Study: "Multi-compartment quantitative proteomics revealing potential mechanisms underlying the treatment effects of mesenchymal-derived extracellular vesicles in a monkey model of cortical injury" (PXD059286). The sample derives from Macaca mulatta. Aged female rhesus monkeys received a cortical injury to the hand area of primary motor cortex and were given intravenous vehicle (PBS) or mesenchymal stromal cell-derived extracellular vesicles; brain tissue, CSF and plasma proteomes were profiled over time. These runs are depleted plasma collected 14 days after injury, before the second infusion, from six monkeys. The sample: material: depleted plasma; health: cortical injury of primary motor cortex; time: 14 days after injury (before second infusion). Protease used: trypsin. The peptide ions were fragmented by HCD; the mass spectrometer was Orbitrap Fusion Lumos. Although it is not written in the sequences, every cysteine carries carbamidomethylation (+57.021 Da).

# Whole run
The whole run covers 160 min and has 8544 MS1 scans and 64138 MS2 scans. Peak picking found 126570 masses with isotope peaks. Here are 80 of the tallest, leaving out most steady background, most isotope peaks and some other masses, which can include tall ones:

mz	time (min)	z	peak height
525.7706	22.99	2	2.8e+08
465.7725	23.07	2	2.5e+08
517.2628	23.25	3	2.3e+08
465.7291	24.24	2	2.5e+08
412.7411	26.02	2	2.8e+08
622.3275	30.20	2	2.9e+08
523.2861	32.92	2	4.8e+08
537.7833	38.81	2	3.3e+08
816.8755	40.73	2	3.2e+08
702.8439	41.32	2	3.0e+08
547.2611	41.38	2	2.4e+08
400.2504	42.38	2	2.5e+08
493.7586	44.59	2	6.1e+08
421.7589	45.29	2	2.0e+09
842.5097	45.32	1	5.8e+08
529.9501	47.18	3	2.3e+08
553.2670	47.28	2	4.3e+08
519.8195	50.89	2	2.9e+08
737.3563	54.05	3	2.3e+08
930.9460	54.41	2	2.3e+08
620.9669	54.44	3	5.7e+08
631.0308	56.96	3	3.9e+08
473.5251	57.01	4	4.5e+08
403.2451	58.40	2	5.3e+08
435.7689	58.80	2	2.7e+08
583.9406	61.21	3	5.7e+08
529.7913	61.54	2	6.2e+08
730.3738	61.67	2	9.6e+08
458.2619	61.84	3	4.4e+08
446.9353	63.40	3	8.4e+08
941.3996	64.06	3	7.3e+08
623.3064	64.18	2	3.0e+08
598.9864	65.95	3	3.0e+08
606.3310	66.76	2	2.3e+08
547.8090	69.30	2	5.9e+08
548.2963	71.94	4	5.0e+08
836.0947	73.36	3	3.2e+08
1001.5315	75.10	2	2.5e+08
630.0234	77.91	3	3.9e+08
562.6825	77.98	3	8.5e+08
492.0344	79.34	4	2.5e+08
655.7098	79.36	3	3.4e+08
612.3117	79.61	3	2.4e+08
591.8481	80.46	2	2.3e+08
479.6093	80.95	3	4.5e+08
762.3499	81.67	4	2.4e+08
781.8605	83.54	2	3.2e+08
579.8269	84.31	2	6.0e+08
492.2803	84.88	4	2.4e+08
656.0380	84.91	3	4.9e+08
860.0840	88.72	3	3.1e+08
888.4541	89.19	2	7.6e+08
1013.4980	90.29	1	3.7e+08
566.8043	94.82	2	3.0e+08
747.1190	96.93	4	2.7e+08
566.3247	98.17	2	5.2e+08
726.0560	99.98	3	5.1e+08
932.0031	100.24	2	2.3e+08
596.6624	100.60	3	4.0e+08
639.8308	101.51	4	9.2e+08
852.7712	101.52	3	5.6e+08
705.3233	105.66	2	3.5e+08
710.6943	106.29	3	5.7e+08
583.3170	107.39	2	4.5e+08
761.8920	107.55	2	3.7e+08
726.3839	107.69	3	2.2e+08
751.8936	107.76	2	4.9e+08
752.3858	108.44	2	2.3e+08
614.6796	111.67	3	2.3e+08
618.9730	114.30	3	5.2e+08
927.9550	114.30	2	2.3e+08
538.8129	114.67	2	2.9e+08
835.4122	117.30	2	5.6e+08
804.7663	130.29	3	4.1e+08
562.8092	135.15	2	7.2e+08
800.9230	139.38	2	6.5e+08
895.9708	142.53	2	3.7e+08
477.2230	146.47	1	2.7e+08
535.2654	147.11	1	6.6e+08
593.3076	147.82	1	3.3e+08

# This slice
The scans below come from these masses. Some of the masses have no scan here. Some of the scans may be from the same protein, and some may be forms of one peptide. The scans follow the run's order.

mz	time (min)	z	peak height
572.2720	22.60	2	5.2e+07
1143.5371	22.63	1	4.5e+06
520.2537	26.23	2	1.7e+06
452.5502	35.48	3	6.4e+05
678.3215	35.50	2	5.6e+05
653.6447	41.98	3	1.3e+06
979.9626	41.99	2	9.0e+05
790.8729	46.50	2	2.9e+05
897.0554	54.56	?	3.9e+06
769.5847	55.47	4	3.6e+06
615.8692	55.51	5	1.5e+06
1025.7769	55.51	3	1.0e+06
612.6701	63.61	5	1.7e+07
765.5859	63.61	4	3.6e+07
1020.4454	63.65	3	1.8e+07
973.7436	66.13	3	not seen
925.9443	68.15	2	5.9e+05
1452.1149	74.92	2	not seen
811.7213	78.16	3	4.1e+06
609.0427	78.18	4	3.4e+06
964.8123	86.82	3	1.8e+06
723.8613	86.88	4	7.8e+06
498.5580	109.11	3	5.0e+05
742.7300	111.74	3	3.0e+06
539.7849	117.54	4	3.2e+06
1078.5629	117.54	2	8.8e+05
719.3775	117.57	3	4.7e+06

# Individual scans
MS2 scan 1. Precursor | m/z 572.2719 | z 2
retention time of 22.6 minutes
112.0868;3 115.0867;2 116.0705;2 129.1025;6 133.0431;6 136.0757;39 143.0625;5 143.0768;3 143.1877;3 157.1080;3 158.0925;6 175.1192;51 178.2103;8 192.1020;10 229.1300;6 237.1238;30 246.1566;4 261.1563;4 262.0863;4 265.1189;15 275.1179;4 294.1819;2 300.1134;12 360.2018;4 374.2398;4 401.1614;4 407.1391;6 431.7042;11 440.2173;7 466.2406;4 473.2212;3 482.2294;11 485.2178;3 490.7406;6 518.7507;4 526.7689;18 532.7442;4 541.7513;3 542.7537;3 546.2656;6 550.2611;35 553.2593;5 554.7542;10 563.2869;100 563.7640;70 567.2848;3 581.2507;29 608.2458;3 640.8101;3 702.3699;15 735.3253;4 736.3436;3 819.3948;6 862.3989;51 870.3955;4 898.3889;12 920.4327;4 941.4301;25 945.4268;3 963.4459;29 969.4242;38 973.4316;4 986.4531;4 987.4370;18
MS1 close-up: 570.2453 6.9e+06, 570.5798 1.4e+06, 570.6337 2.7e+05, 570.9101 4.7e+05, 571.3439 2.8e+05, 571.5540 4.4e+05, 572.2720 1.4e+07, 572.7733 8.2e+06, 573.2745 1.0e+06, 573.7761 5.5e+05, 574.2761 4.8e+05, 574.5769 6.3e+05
Best match: YTCRPGYAR [0.99]
Ion assignments: R-NH3 immonium = 112.0868, C(cam) immonium = 133.0431, Y immonium = 136.0757, y1-H2O+ = 157.1080, y1-NH3+ = 158.0925, y1+ = 175.1192, y2-NH3+ = 229.1300, a2+ = 237.1238, y2+ = 246.1566, TC internal = 262.0863, b2+ = 265.1189, y6++ = 360.2018, b3-H2O+ = 407.1391, y7-NH3++ = 431.7042, y7++ = 440.2173, y4+ = 466.2406, y8-NH3++ = 482.2294, b8++ = 485.2178, y8++ = 490.7406, y5-NH3+ = 546.2656, a4+ = 553.2593, precursor-NH3++ = 563.7640, b4+ = 581.2507, y6-NH3+ = 702.3699, b6+ = 735.3253, y7-NH3+ = 862.3989, a7+ = 870.3955, b7+ = 898.3889, a8+ = 941.4301, y8-NH3+ = 963.4459, b8+ = 969.4242

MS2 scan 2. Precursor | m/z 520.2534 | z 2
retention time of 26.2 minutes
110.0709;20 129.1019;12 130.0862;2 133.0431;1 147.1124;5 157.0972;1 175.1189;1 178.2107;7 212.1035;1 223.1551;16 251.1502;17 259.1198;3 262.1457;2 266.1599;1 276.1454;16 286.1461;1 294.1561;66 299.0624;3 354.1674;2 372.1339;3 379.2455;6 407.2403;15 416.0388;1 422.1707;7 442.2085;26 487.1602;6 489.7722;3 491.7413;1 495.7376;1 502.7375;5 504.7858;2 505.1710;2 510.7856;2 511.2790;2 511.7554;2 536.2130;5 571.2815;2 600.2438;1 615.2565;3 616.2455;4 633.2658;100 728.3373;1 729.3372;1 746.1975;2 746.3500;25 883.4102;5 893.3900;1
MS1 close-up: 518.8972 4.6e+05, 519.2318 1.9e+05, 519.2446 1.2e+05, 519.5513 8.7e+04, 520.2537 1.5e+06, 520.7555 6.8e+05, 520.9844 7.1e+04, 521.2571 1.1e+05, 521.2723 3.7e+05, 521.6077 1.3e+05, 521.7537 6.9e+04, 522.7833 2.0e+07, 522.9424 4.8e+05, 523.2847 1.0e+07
Best match: GVHIPNCDK [0.99]
Ion assignments: H immonium = 110.0709, a2+ = 129.1019, y1-NH3+ = 130.0862, C(cam) immonium = 133.0431, y1+ = 147.1124, b2+ = 157.0972, PN internal = 212.1035, HI-CO internal = 223.1551, HI internal = 251.1502, a3+ = 266.1599, b3-H2O+ = 276.1454, b3+ = 294.1561, PNC internal = 372.1339, a4+ = 379.2455, b4+ = 407.2403, y3+ = 422.1707, y7++ = 442.2085, PNCD internal = 487.1602, y8++ = 491.7413, y4+ = 536.2130, y5-H2O+ = 615.2565, y5-NH3+ = 616.2455, y5+ = 633.2658, y6-H2O+ = 728.3373, y6+ = 746.3500, y7+ = 883.4102, b8+ = 893.3900

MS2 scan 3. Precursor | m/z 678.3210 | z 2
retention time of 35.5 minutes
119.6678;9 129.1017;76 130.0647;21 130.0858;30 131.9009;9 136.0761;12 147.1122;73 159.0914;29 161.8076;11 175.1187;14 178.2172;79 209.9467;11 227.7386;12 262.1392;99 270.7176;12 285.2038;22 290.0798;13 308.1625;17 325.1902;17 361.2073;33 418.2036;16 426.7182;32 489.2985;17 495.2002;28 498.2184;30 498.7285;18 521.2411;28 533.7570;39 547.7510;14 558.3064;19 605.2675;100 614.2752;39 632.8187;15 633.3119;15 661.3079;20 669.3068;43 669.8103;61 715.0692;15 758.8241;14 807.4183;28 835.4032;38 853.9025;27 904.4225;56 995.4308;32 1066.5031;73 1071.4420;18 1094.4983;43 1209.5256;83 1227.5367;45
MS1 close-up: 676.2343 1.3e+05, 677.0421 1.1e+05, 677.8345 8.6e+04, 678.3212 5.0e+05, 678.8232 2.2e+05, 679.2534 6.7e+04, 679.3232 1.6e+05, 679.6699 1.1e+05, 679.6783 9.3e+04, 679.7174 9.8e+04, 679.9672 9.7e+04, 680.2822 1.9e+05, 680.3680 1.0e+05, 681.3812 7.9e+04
Best match: KRGFCWCVDK [0.99]
Ion assignments: y1-H2O+ = 129.1017, y1-NH3+ = 130.0858, y1+ = 147.1122, W immonium = 159.0914, y2+ = 262.1392, b2+ = 285.2038, y3+ = 361.2073, b6++ = 418.2036, b4+ = 489.2985, b7++ = 498.2184, y4+ = 521.2411, b8++ = 547.7510, b9++ = 605.2675, y9++ = 614.2752, precursor-H2O++ = 669.3068, precursor-NH3++ = 669.8103, b6+ = 835.4032, b7+ = 995.4308, a8+ = 1066.5031, y8+ = 1071.4420, b8+ = 1094.4983, b9+ = 1209.5256, y9+ = 1227.5367

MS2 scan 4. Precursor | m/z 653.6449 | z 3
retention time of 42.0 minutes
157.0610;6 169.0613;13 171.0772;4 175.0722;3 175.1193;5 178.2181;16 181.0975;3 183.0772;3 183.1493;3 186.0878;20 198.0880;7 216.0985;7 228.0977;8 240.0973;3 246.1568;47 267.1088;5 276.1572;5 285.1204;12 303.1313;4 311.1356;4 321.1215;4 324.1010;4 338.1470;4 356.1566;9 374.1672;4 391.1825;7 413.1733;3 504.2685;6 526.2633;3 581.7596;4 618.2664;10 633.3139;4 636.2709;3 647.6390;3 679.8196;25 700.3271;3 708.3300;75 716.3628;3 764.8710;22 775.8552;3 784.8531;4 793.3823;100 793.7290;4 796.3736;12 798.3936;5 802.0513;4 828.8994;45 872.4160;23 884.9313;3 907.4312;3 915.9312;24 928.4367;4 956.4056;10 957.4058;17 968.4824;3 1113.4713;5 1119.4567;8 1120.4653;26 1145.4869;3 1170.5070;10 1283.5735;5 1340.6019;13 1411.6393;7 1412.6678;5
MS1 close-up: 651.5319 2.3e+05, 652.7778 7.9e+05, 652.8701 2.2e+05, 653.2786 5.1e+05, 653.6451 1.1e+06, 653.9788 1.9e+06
Best match: GASSAGLGPVVRCEPCDAR [0.99]
Ion assignments: SS-H2O internal = 157.0610, SS internal = 175.0722, y1+ = 175.1193, y3++ = 181.0975, b3-H2O+ = 198.0880, b3+ = 216.0985, y2+ = 246.1568, b4-H2O+ = 285.1204, b4+ = 303.1313, b5-H2O+ = 356.1566, b5+ = 374.1672, b6-H2O+ = 413.1733, b7-H2O+ = 526.2633, y9++ = 581.7596, y5+ = 618.2664, precursor-H2O+++ = 647.6390, y11++ = 679.8196, y12++ = 708.3300, y13++ = 764.8710, y14++ = 793.3823, y15++ = 828.8994, y16++ = 872.4160, y17++ = 915.9312, y9-NH3+ = 1145.4869

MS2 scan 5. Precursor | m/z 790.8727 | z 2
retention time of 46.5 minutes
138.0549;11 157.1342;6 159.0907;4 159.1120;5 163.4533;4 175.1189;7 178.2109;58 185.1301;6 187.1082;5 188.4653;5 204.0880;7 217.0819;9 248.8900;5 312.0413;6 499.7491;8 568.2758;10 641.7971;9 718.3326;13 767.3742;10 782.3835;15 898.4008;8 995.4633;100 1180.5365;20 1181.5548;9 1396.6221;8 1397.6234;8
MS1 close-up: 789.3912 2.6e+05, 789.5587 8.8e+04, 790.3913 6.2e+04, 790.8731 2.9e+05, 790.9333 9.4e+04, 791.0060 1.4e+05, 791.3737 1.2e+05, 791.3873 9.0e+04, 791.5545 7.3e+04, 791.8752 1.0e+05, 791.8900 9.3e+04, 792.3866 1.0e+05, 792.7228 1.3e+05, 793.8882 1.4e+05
Best match: ALSEGQPCGIYTER [0.90]
Ion assignments: a2+ = 157.1342, y1+ = 175.1189, b2+ = 185.1301, SE internal = 217.0819, y4+ = 568.2758, y7+ = 898.4008, y8+ = 995.4633, y10+ = 1180.5365, y12+ = 1396.6221, y12+ 13C = 1397.6234

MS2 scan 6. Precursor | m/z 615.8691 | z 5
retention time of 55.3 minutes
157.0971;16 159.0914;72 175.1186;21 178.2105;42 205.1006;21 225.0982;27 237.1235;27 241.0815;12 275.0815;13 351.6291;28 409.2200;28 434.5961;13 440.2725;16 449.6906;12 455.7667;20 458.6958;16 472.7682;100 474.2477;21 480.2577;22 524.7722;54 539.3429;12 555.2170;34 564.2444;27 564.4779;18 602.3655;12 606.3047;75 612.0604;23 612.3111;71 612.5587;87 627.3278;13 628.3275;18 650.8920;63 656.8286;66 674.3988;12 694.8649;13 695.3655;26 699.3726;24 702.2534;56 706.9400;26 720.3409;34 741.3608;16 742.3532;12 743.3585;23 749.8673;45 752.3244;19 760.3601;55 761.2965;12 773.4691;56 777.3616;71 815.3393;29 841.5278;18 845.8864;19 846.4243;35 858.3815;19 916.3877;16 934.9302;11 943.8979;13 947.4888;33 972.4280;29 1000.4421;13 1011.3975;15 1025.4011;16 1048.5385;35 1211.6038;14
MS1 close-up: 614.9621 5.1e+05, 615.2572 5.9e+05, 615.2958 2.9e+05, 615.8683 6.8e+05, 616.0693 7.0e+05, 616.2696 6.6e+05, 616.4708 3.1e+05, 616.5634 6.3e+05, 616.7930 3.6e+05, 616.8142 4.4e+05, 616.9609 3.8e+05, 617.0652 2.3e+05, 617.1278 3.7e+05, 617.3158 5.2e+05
Best match: SHSDQM[Oxidation]LTCNSDGQWTYTTFCVHKR [0.99]
Ion assignments: W immonium = 159.0914, y1+ = 175.1186, b2+ = 225.0982, CN internal = 275.0815, b6++ = 351.6291, y3+ = 440.2725, b8-H2O++ = 449.6906, b8++ = 458.6958, y7++ = 474.2477, y8++ = 524.7722, y4+ = 539.3429, b5+ = 555.2170, y9++ = 606.3047, y10++ = 656.8286, y5+ = 699.3726, b6+ = 702.2534, y11-NH3++ = 741.3608, y11++ = 749.8673, b7+ = 815.3393, b8+ = 916.3877, y15-NH3++ = 934.9302, y7+ = 947.4888, y8+ = 1048.5385, y9+ = 1211.6038

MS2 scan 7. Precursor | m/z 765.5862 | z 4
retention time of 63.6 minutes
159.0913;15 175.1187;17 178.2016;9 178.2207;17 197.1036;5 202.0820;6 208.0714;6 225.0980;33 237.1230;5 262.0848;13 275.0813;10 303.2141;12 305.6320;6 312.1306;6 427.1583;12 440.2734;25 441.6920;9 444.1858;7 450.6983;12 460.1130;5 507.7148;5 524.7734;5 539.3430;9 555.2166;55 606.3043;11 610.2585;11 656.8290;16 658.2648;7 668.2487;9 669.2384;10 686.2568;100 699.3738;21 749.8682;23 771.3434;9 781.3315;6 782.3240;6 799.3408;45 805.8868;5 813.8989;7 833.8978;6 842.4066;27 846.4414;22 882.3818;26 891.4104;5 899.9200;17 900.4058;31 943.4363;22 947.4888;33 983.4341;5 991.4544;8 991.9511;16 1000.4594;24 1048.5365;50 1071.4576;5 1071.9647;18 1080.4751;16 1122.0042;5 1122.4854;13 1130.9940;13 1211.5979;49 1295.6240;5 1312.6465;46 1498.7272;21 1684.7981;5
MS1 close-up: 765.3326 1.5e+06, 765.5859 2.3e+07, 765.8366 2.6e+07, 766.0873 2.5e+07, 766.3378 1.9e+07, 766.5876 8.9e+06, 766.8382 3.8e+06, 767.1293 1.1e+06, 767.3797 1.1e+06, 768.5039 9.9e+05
Relative to scan 6, this peptide measures about 15.99 Da lighter. The peaks in common include that scan's y5+, y7+, y8+, y8++, y9+, y9++, y10++ and y11++. Moved by the same mass, divided by the ion's charge: scan 6's b6+ to 686.2568, b7+ to 799.3408, b8++ to 450.6983.
Best match: SHSDQMLTCNSDGQWTYTTFCVHKR [0.99]
Ion assignments: W immonium = 159.0913, y1+ = 175.1187, a2+ = 197.1036, NS internal = 202.0820, b2+ = 225.0980, TC internal = 262.0848, CN internal = 275.0813, y2+ = 303.2141, b3+ = 312.1306, b4+ = 427.1583, y3+ = 440.2734, b8-H2O++ = 441.6920, b8++ = 450.6983, y8++ = 524.7734, y4+ = 539.3430, b5+ = 555.2166, y9++ = 606.3043, y10++ = 656.8290, a6+ = 658.2648, b6-H2O+ = 668.2487, b6+ = 686.2568, y5+ = 699.3738, y11++ = 749.8682, a7+ = 771.3434, b7-H2O+ = 781.3315, b7+ = 799.3408, y12++ = 813.8989, y13-NH3++ = 833.8978, y13++ = 842.4066, y6+ = 846.4414, b8-H2O+ = 882.3818, y14-NH3++ = 891.4104, y14++ = 899.9200, y15++ = 943.4363, y7+ = 947.4888, y16-H2O++ = 991.4544, y16-NH3++ = 991.9511, y16++ = 1000.4594, y8+ = 1048.5365, y17-NH3++ = 1071.9647, y17++ = 1080.4751, y18-NH3++ = 1122.4854, y18++ = 1130.9940, y9+ = 1211.5979, y10-NH3+ = 1295.6240, y10+ = 1312.6465, y11+ = 1498.7272

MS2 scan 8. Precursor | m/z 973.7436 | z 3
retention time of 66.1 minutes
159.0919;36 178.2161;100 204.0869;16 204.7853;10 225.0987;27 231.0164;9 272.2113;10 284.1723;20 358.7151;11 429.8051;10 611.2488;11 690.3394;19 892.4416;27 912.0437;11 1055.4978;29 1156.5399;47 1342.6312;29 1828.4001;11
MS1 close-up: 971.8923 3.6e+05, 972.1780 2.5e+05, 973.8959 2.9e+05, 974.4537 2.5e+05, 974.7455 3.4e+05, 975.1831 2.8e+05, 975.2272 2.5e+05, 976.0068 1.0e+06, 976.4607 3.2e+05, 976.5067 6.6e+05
Compared with scan 6, the neutral mass is about 156.10 Da lighter. Recurring here: that scan's b2+. Shifted by that mass: scan 6's y3+ to 284.1723 (y2+ here), y8+ to 892.4416 (y7+ here), y9+ to 1055.4978 (y8+ here).
Best match: SHSDQM[Oxidation]LTCNSDGQWTYTTFCVHK [0.90]
Ion assignments: W immonium = 159.0919, b2+ = 225.0987, y2+ = 284.1723, y5+ = 690.3394, y7+ = 892.4416, y8+ = 1055.4978, y9+ = 1156.5399, y10+ = 1342.6312

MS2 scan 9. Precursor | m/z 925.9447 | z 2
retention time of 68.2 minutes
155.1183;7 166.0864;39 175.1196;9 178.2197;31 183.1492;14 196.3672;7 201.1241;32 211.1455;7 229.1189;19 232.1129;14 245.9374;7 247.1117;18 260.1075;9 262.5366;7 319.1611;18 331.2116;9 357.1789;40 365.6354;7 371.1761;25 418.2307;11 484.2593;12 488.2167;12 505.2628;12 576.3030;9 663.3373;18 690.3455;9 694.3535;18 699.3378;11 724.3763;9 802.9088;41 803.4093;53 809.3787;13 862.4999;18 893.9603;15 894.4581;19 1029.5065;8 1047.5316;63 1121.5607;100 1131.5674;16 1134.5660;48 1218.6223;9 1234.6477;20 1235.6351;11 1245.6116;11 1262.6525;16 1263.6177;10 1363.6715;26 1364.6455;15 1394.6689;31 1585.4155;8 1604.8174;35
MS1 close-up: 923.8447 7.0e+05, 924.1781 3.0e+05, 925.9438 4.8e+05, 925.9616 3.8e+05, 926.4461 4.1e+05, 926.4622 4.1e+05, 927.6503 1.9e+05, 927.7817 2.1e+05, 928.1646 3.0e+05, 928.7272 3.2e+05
Best match: DIQMTQSPSSLSASVGDK [0.99]
Ion assignments: a2+ = 201.1241, b2+ = 229.1189, y3+ = 319.1611, b3+ = 357.1789, y4+ = 418.2307, b4+ = 488.2167, y5+ = 505.2628, y6+ = 576.3030, y7+ = 663.3373, y11+ = 1047.5316, y12+ = 1134.5660, y13-NH3+ = 1245.6116, y14+ = 1363.6715
Probable second peptide in the scan: VM[Oxidation]PICLPSKDYAEVGR (2+), giving y1+ = 175.1196, b2+ = 247.1117, y3+ = 331.2116, y6+ = 694.3535, y7+ = 809.3787, y10+ = 1121.5607, y11+ = 1234.6477, y12+ = 1394.6689, y14+ = 1604.8174

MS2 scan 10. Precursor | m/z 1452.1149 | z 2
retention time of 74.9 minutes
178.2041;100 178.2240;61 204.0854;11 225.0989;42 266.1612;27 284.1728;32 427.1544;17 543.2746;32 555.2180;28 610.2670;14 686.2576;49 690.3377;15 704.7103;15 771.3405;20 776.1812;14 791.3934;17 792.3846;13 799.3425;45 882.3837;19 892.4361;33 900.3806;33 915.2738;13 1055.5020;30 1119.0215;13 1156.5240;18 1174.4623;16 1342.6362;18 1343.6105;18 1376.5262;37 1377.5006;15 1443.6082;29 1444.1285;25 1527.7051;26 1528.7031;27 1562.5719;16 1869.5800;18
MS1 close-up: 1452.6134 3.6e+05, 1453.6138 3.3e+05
Compared with scan 8, the neutral mass is about 15.99 Da lighter. The peaks in common include that scan's b2+, y2+, y5+, y7+, y8+ and y10+.
Best match: SHSDQMLTCNSDGQWTYTTFCVHK [0.99]
Ion assignments: b2+ = 225.0989, y2-H2O+ = 266.1612, y2+ = 284.1728, b4+ = 427.1544, y4+ = 543.2746, b5+ = 555.2180, b6+ = 686.2576, y5+ = 690.3377, y6+ = 791.3934, b7+ = 799.3425, b8-H2O+ = 882.3837, y7+ = 892.4361, b8+ = 900.3806, y8+ = 1055.5020, b10+ = 1174.4623, y10+ = 1342.6362, b12+ = 1376.5262, precursor-NH3++ = 1443.6082, y12+ = 1527.7051, y12+ 13C = 1528.7031

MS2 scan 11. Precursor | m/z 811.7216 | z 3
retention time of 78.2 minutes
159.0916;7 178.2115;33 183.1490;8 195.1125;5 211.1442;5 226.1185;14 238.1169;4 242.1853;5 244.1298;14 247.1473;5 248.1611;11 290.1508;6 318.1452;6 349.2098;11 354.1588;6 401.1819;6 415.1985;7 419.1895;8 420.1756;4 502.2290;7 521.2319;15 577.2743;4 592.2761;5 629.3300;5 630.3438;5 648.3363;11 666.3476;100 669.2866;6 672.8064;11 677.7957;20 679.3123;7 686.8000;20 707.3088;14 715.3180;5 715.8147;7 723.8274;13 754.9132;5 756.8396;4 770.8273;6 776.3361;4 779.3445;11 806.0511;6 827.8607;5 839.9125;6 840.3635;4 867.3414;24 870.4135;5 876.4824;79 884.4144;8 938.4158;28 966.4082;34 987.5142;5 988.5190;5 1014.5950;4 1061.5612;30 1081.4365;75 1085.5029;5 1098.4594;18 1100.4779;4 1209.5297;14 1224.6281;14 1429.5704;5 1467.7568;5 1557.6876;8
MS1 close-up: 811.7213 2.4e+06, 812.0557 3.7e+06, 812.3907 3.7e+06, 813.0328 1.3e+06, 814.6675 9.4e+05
Best match: RGFCWCVDKYGQPLPGYTTK [0.99]
Ion assignments: W immonium = 159.0916, PL-CO internal = 183.1490, PL internal = 211.1442, QP internal = 226.1185, DK internal = 244.1298, y2+ = 248.1611, PGY internal = 318.1452, y3+ = 349.2098, b5++ = 354.1588, b4+ = 521.2319, PLPGYT internal = 629.3300, y6-H2O+ = 648.3363, y6+ = 666.3476, b10-H2O++ = 677.7957, a5+ = 679.3123, b10++ = 686.8000, b5+ = 707.3088, b11++ = 715.3180, b11++ 13C = 715.8147, b12-NH3++ = 770.8273, b12++ = 779.3445, precursor-NH3+++ = 806.0511, b13++ = 827.8607, b6+ = 867.3414, y8+ = 876.4824, b14++ = 884.4144, a7+ = 938.4158, b7+ = 966.4082, y9-NH3+ = 987.5142, y9-NH3+ 13C = 988.5190, y10+ = 1061.5612, b8+ = 1081.4365, b9+ = 1209.5297, y11+ = 1224.6281, y13+ = 1467.7568, b12+ = 1557.6876

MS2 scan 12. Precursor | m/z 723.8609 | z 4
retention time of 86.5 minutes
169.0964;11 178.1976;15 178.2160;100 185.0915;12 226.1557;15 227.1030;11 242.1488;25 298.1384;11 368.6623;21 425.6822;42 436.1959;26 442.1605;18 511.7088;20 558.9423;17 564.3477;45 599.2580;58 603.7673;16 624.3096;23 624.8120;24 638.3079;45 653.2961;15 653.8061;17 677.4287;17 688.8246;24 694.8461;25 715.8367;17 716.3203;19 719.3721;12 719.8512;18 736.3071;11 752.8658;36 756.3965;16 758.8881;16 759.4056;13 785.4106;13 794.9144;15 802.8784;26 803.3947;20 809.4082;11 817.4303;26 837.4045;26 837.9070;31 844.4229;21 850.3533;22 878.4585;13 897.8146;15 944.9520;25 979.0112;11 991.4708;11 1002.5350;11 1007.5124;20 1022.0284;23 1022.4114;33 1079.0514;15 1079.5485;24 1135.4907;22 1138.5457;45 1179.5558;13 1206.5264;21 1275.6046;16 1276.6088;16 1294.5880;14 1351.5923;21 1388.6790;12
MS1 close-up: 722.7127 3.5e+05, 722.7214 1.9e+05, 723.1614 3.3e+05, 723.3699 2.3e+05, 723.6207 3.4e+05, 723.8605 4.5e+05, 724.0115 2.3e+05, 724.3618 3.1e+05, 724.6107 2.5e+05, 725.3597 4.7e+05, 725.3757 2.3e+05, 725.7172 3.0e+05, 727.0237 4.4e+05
Best match: SSTSPDRIFFHLKAVALGDGGHYTCR [0.75]
Ion assignments: SP internal = 185.0915, AVA internal = 242.1488, y5++ = 368.6623, y7++ = 425.6822, y3+ = 436.1959, y9++ = 511.7088, y4+ = 599.2580, y11++ = 603.7673, b11++ = 638.3079, y12++ = 653.2961, y13++ = 688.8246, b12++ = 694.8461, y5+ = 736.3071, y14++ = 752.8658, b13++ = 758.8881, b14-H2O++ = 785.4106, y15++ = 809.4082, b8+ = 844.4229, y7+ = 850.3533, b9+ = 991.4708, b19++ = 1022.0284, y9+ = 1022.4114, b21++ = 1079.0514, b21++ 13C = 1079.5485, y10+ = 1135.4907, b10+ = 1138.5457, y11+ = 1206.5264, b11+ = 1275.6046, b11+ 13C = 1276.6088, b12+ = 1388.6790

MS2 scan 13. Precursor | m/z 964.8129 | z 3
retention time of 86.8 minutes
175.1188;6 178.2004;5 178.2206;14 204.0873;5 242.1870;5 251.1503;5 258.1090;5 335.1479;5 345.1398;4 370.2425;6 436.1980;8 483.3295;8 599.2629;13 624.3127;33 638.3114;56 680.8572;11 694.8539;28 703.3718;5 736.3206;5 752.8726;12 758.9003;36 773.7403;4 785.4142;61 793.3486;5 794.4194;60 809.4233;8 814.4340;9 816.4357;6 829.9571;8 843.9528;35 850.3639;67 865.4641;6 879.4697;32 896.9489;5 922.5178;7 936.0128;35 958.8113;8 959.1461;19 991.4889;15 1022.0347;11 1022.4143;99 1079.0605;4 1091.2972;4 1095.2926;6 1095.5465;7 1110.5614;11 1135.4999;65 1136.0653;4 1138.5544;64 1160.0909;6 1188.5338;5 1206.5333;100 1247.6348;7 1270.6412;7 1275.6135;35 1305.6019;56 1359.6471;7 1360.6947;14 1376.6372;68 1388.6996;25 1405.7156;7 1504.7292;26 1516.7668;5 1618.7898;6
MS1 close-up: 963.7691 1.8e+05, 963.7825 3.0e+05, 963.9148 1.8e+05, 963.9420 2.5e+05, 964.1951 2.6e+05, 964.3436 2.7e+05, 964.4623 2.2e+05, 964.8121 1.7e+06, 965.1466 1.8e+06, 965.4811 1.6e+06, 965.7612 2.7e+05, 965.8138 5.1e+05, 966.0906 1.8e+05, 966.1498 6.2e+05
Best match: SSTSPDRIFFHLKAVALGDGGHYTCR [0.75]
Ion assignments: y1+ = 175.1188, LK internal = 242.1870, HL internal = 251.1503, b3-H2O+ = 258.1090, y2+ = 335.1479, b4-H2O+ = 345.1398, KAVA internal = 370.2425, y3+ = 436.1980, y4+ = 599.2629, b11++ = 638.3114, b12++ = 694.8539, y5+ = 736.3206, y14++ = 752.8726, b13++ = 758.9003, b14-H2O++ = 785.4142, y6+ = 793.3486, b14++ = 794.4194, y15++ = 809.4233, b15++ = 843.9528, y7+ = 850.3639, b16++ = 879.4697, b17++ = 936.0128, precursor-H2O+++ = 958.8113, precursor-NH3+++ = 959.1461, b9+ = 991.4889, b19++ = 1022.0347, y9+ = 1022.4143, b21++ = 1079.0605, a10+ = 1110.5614, y10+ = 1135.4999, b10+ = 1138.5544, y11-H2O+ = 1188.5338, y11+ = 1206.5333, b24-H2O++ = 1270.6412, b11+ = 1275.6135, y12+ = 1305.6019, b25++ = 1359.6471, a12+ = 1360.6947, y13+ = 1376.6372, b12+ = 1388.6996, y14+ = 1504.7292

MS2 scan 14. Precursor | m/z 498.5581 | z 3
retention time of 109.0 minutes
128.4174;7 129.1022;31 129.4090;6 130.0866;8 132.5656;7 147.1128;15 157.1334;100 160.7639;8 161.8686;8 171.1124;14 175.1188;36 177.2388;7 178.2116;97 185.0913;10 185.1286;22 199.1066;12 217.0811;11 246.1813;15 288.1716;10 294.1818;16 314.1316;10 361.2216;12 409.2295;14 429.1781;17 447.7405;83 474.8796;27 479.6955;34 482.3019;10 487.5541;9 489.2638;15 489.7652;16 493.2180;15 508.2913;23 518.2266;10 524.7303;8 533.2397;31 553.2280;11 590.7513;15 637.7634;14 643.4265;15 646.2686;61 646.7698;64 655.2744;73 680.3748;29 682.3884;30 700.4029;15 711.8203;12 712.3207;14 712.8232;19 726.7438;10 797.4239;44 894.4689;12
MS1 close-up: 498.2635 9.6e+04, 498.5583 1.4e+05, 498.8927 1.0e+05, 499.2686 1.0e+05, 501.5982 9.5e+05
Best match: none found

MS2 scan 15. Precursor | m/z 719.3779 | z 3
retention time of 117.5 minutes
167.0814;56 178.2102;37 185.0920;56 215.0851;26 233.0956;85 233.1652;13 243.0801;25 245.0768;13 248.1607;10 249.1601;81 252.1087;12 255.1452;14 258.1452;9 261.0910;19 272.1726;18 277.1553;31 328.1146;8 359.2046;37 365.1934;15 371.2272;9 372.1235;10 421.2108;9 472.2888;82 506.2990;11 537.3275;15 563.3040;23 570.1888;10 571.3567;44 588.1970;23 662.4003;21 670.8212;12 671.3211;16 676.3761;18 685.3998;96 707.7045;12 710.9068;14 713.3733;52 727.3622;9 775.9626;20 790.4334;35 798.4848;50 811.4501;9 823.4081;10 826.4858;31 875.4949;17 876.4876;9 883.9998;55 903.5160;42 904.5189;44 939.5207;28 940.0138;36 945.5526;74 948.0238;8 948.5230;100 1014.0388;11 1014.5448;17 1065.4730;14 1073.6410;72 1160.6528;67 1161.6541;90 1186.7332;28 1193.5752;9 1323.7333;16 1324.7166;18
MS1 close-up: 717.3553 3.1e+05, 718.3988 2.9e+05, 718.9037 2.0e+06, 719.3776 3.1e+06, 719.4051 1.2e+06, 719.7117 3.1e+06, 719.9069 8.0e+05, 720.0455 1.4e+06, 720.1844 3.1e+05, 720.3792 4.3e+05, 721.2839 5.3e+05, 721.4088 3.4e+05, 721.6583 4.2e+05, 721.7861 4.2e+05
Best match: EMEDTLNHLKFLNVLSPR [0.99]
Ion assignments: SP-H2O internal = 167.0814, SP internal = 185.0920, a2+ = 233.0956, b2-H2O+ = 243.0801, ED internal = 245.0768, NH internal = 252.1087, y2-NH3+ = 255.1452, b2+ = 261.0910, y2+ = 272.1726, y3+ = 359.2046, LNH internal = 365.1934, b3-H2O+ = 372.1235, y4+ = 472.2888, y9++ = 537.3275, y5+ = 571.3567, b5-H2O+ = 588.1970, y11++ = 662.4003, b11-H2O++ = 670.8212, b11-H2O++ 13C = 671.3211, y6+ = 685.3998, y12-NH3++ = 710.9068, precursor-H2O+++ = 713.3733, b12-H2O++ = 727.3622, y13++ = 775.9626, y7+ = 798.4848, y14++ = 826.4858, y15-NH3++ = 875.4949, y15++ = 883.9998, y16-H2O++ = 939.5207, y16-NH3++ = 940.0138, y8+ = 945.5526, y16++ = 948.5230, y17++ = 1014.0388, y17++ 13C = 1014.5448, b9-H2O+ = 1065.4730, y9+ = 1073.6410, y10+ = 1186.7332
Probable second peptide in the scan: IYSGILNLSDITK (2+), giving y2+ = 248.1607, b2+ = 277.1553, b4+ = 421.2108, y5+ = 563.3040, y7+ = 790.4334, y8+ = 903.5160, y11+ = 1160.6528

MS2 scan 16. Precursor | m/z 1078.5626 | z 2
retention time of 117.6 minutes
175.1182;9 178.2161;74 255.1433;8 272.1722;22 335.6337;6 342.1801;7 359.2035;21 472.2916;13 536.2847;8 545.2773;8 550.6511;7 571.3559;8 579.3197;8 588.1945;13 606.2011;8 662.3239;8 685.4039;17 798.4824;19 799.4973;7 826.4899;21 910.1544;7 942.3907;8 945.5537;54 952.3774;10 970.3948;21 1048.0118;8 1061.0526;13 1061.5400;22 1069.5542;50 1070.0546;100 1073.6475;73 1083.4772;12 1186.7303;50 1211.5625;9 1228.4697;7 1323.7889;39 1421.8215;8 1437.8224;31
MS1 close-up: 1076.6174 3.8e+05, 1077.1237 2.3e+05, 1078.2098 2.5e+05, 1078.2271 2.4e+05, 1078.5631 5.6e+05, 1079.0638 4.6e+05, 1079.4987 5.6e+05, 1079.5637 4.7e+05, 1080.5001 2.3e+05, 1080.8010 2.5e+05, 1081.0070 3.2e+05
The same neutral mass as scan 15, at another charge and at about the same time. Recurring here: scan 15's y4+, y5+, y6+, y7+, y8+, y9+, y10+ and y14++.
Best match: EMEDTLNHLKFLNVLSPR [0.99]
Ion assignments: y1+ = 175.1182, y2-NH3+ = 255.1433, y2+ = 272.1722, y3-NH3+ = 342.1801, y3+ = 359.2035, y4+ = 472.2916, y5+ = 571.3559, b5-H2O+ = 588.1945, b5+ = 606.2011, y6+ = 685.4039, y7+ = 798.4824, y14++ = 826.4899, y8+ = 945.5537, b8-H2O+ = 952.3774, b8+ = 970.3948, precursor-H2O++ = 1069.5542, precursor-NH3++ = 1070.0546, y9+ = 1073.6475, b9+ = 1083.4772, y10+ = 1186.7303, b10+ = 1211.5625, y11+ = 1323.7889, y12+ = 1437.8224

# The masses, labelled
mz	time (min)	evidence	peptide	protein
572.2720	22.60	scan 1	YTCRPGYAR	C4b-binding protein alpha chain (G7MEQ0)
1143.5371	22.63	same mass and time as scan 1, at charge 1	YTCRPGYAR	C4b-binding protein alpha chain (G7MEQ0)
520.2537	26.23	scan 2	GVHIPNCDK	IGFBP3
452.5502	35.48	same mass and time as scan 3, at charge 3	KRGFCWCVDK	IGFBP3
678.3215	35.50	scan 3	KRGFCWCVDK	IGFBP3
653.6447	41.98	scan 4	GASSAGLGPVVRCEPCDAR	IGFBP3
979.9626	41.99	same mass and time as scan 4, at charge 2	GASSAGLGPVVRCEPCDAR	IGFBP3
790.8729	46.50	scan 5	ALSEGQPCGIYTER	IGFBP3
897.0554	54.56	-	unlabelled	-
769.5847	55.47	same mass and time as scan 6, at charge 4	SHSDQM[Oxidation]LTCNSDGQWTYTTFCVHKR	C4b-binding protein alpha chain (G7MEQ0)
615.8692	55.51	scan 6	SHSDQM[Oxidation]LTCNSDGQWTYTTFCVHKR	C4b-binding protein alpha chain (G7MEQ0)
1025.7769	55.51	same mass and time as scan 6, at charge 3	SHSDQM[Oxidation]LTCNSDGQWTYTTFCVHKR	C4b-binding protein alpha chain (G7MEQ0)
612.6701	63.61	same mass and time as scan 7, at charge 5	SHSDQMLTCNSDGQWTYTTFCVHKR	C4b-binding protein alpha chain (G7MEQ0)
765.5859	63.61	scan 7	SHSDQMLTCNSDGQWTYTTFCVHKR	C4b-binding protein alpha chain (G7MEQ0)
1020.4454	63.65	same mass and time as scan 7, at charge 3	SHSDQMLTCNSDGQWTYTTFCVHKR	C4b-binding protein alpha chain (G7MEQ0)
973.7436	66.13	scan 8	SHSDQM[Oxidation]LTCNSDGQWTYTTFCVHK	C4b-binding protein alpha chain (G7MEQ0)
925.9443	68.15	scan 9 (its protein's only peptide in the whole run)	DIQMTQSPSSLSASVGDK	IGKV1-33 (rests on one peptide)
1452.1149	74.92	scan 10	SHSDQMLTCNSDGQWTYTTFCVHK	C4b-binding protein alpha chain (G7MEQ0)
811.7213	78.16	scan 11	RGFCWCVDKYGQPLPGYTTK	IGFBP3
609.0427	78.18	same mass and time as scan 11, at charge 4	RGFCWCVDKYGQPLPGYTTK	IGFBP3
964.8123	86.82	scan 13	SSTSPDRIFFHLKAVALGDGGHYTCR (uncertain)	-
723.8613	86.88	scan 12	SSTSPDRIFFHLKAVALGDGGHYTCR (uncertain)	-
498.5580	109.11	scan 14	unlabelled	-
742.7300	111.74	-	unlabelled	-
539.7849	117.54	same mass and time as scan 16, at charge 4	EMEDTLNHLKFLNVLSPR	IGFBP3
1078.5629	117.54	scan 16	EMEDTLNHLKFLNVLSPR	IGFBP3
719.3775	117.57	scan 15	EMEDTLNHLKFLNVLSPR	IGFBP3

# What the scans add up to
- Scans 1, 6, 7, 8 and 10: 3 peptides of C4b-binding protein alpha chain (EGK_01711, G7MEQ0). These scans cover residues 152-185 of its 670 residues.
- Scans 2, 3, 4, 5, 11, 15 and 16: 6 peptides of Insulin-like growth factor-binding protein 3 (IGFBP3, I0FH47). These scans cover residues 28-46, 74-87, 216-242 and 258-278 of its 291 residues.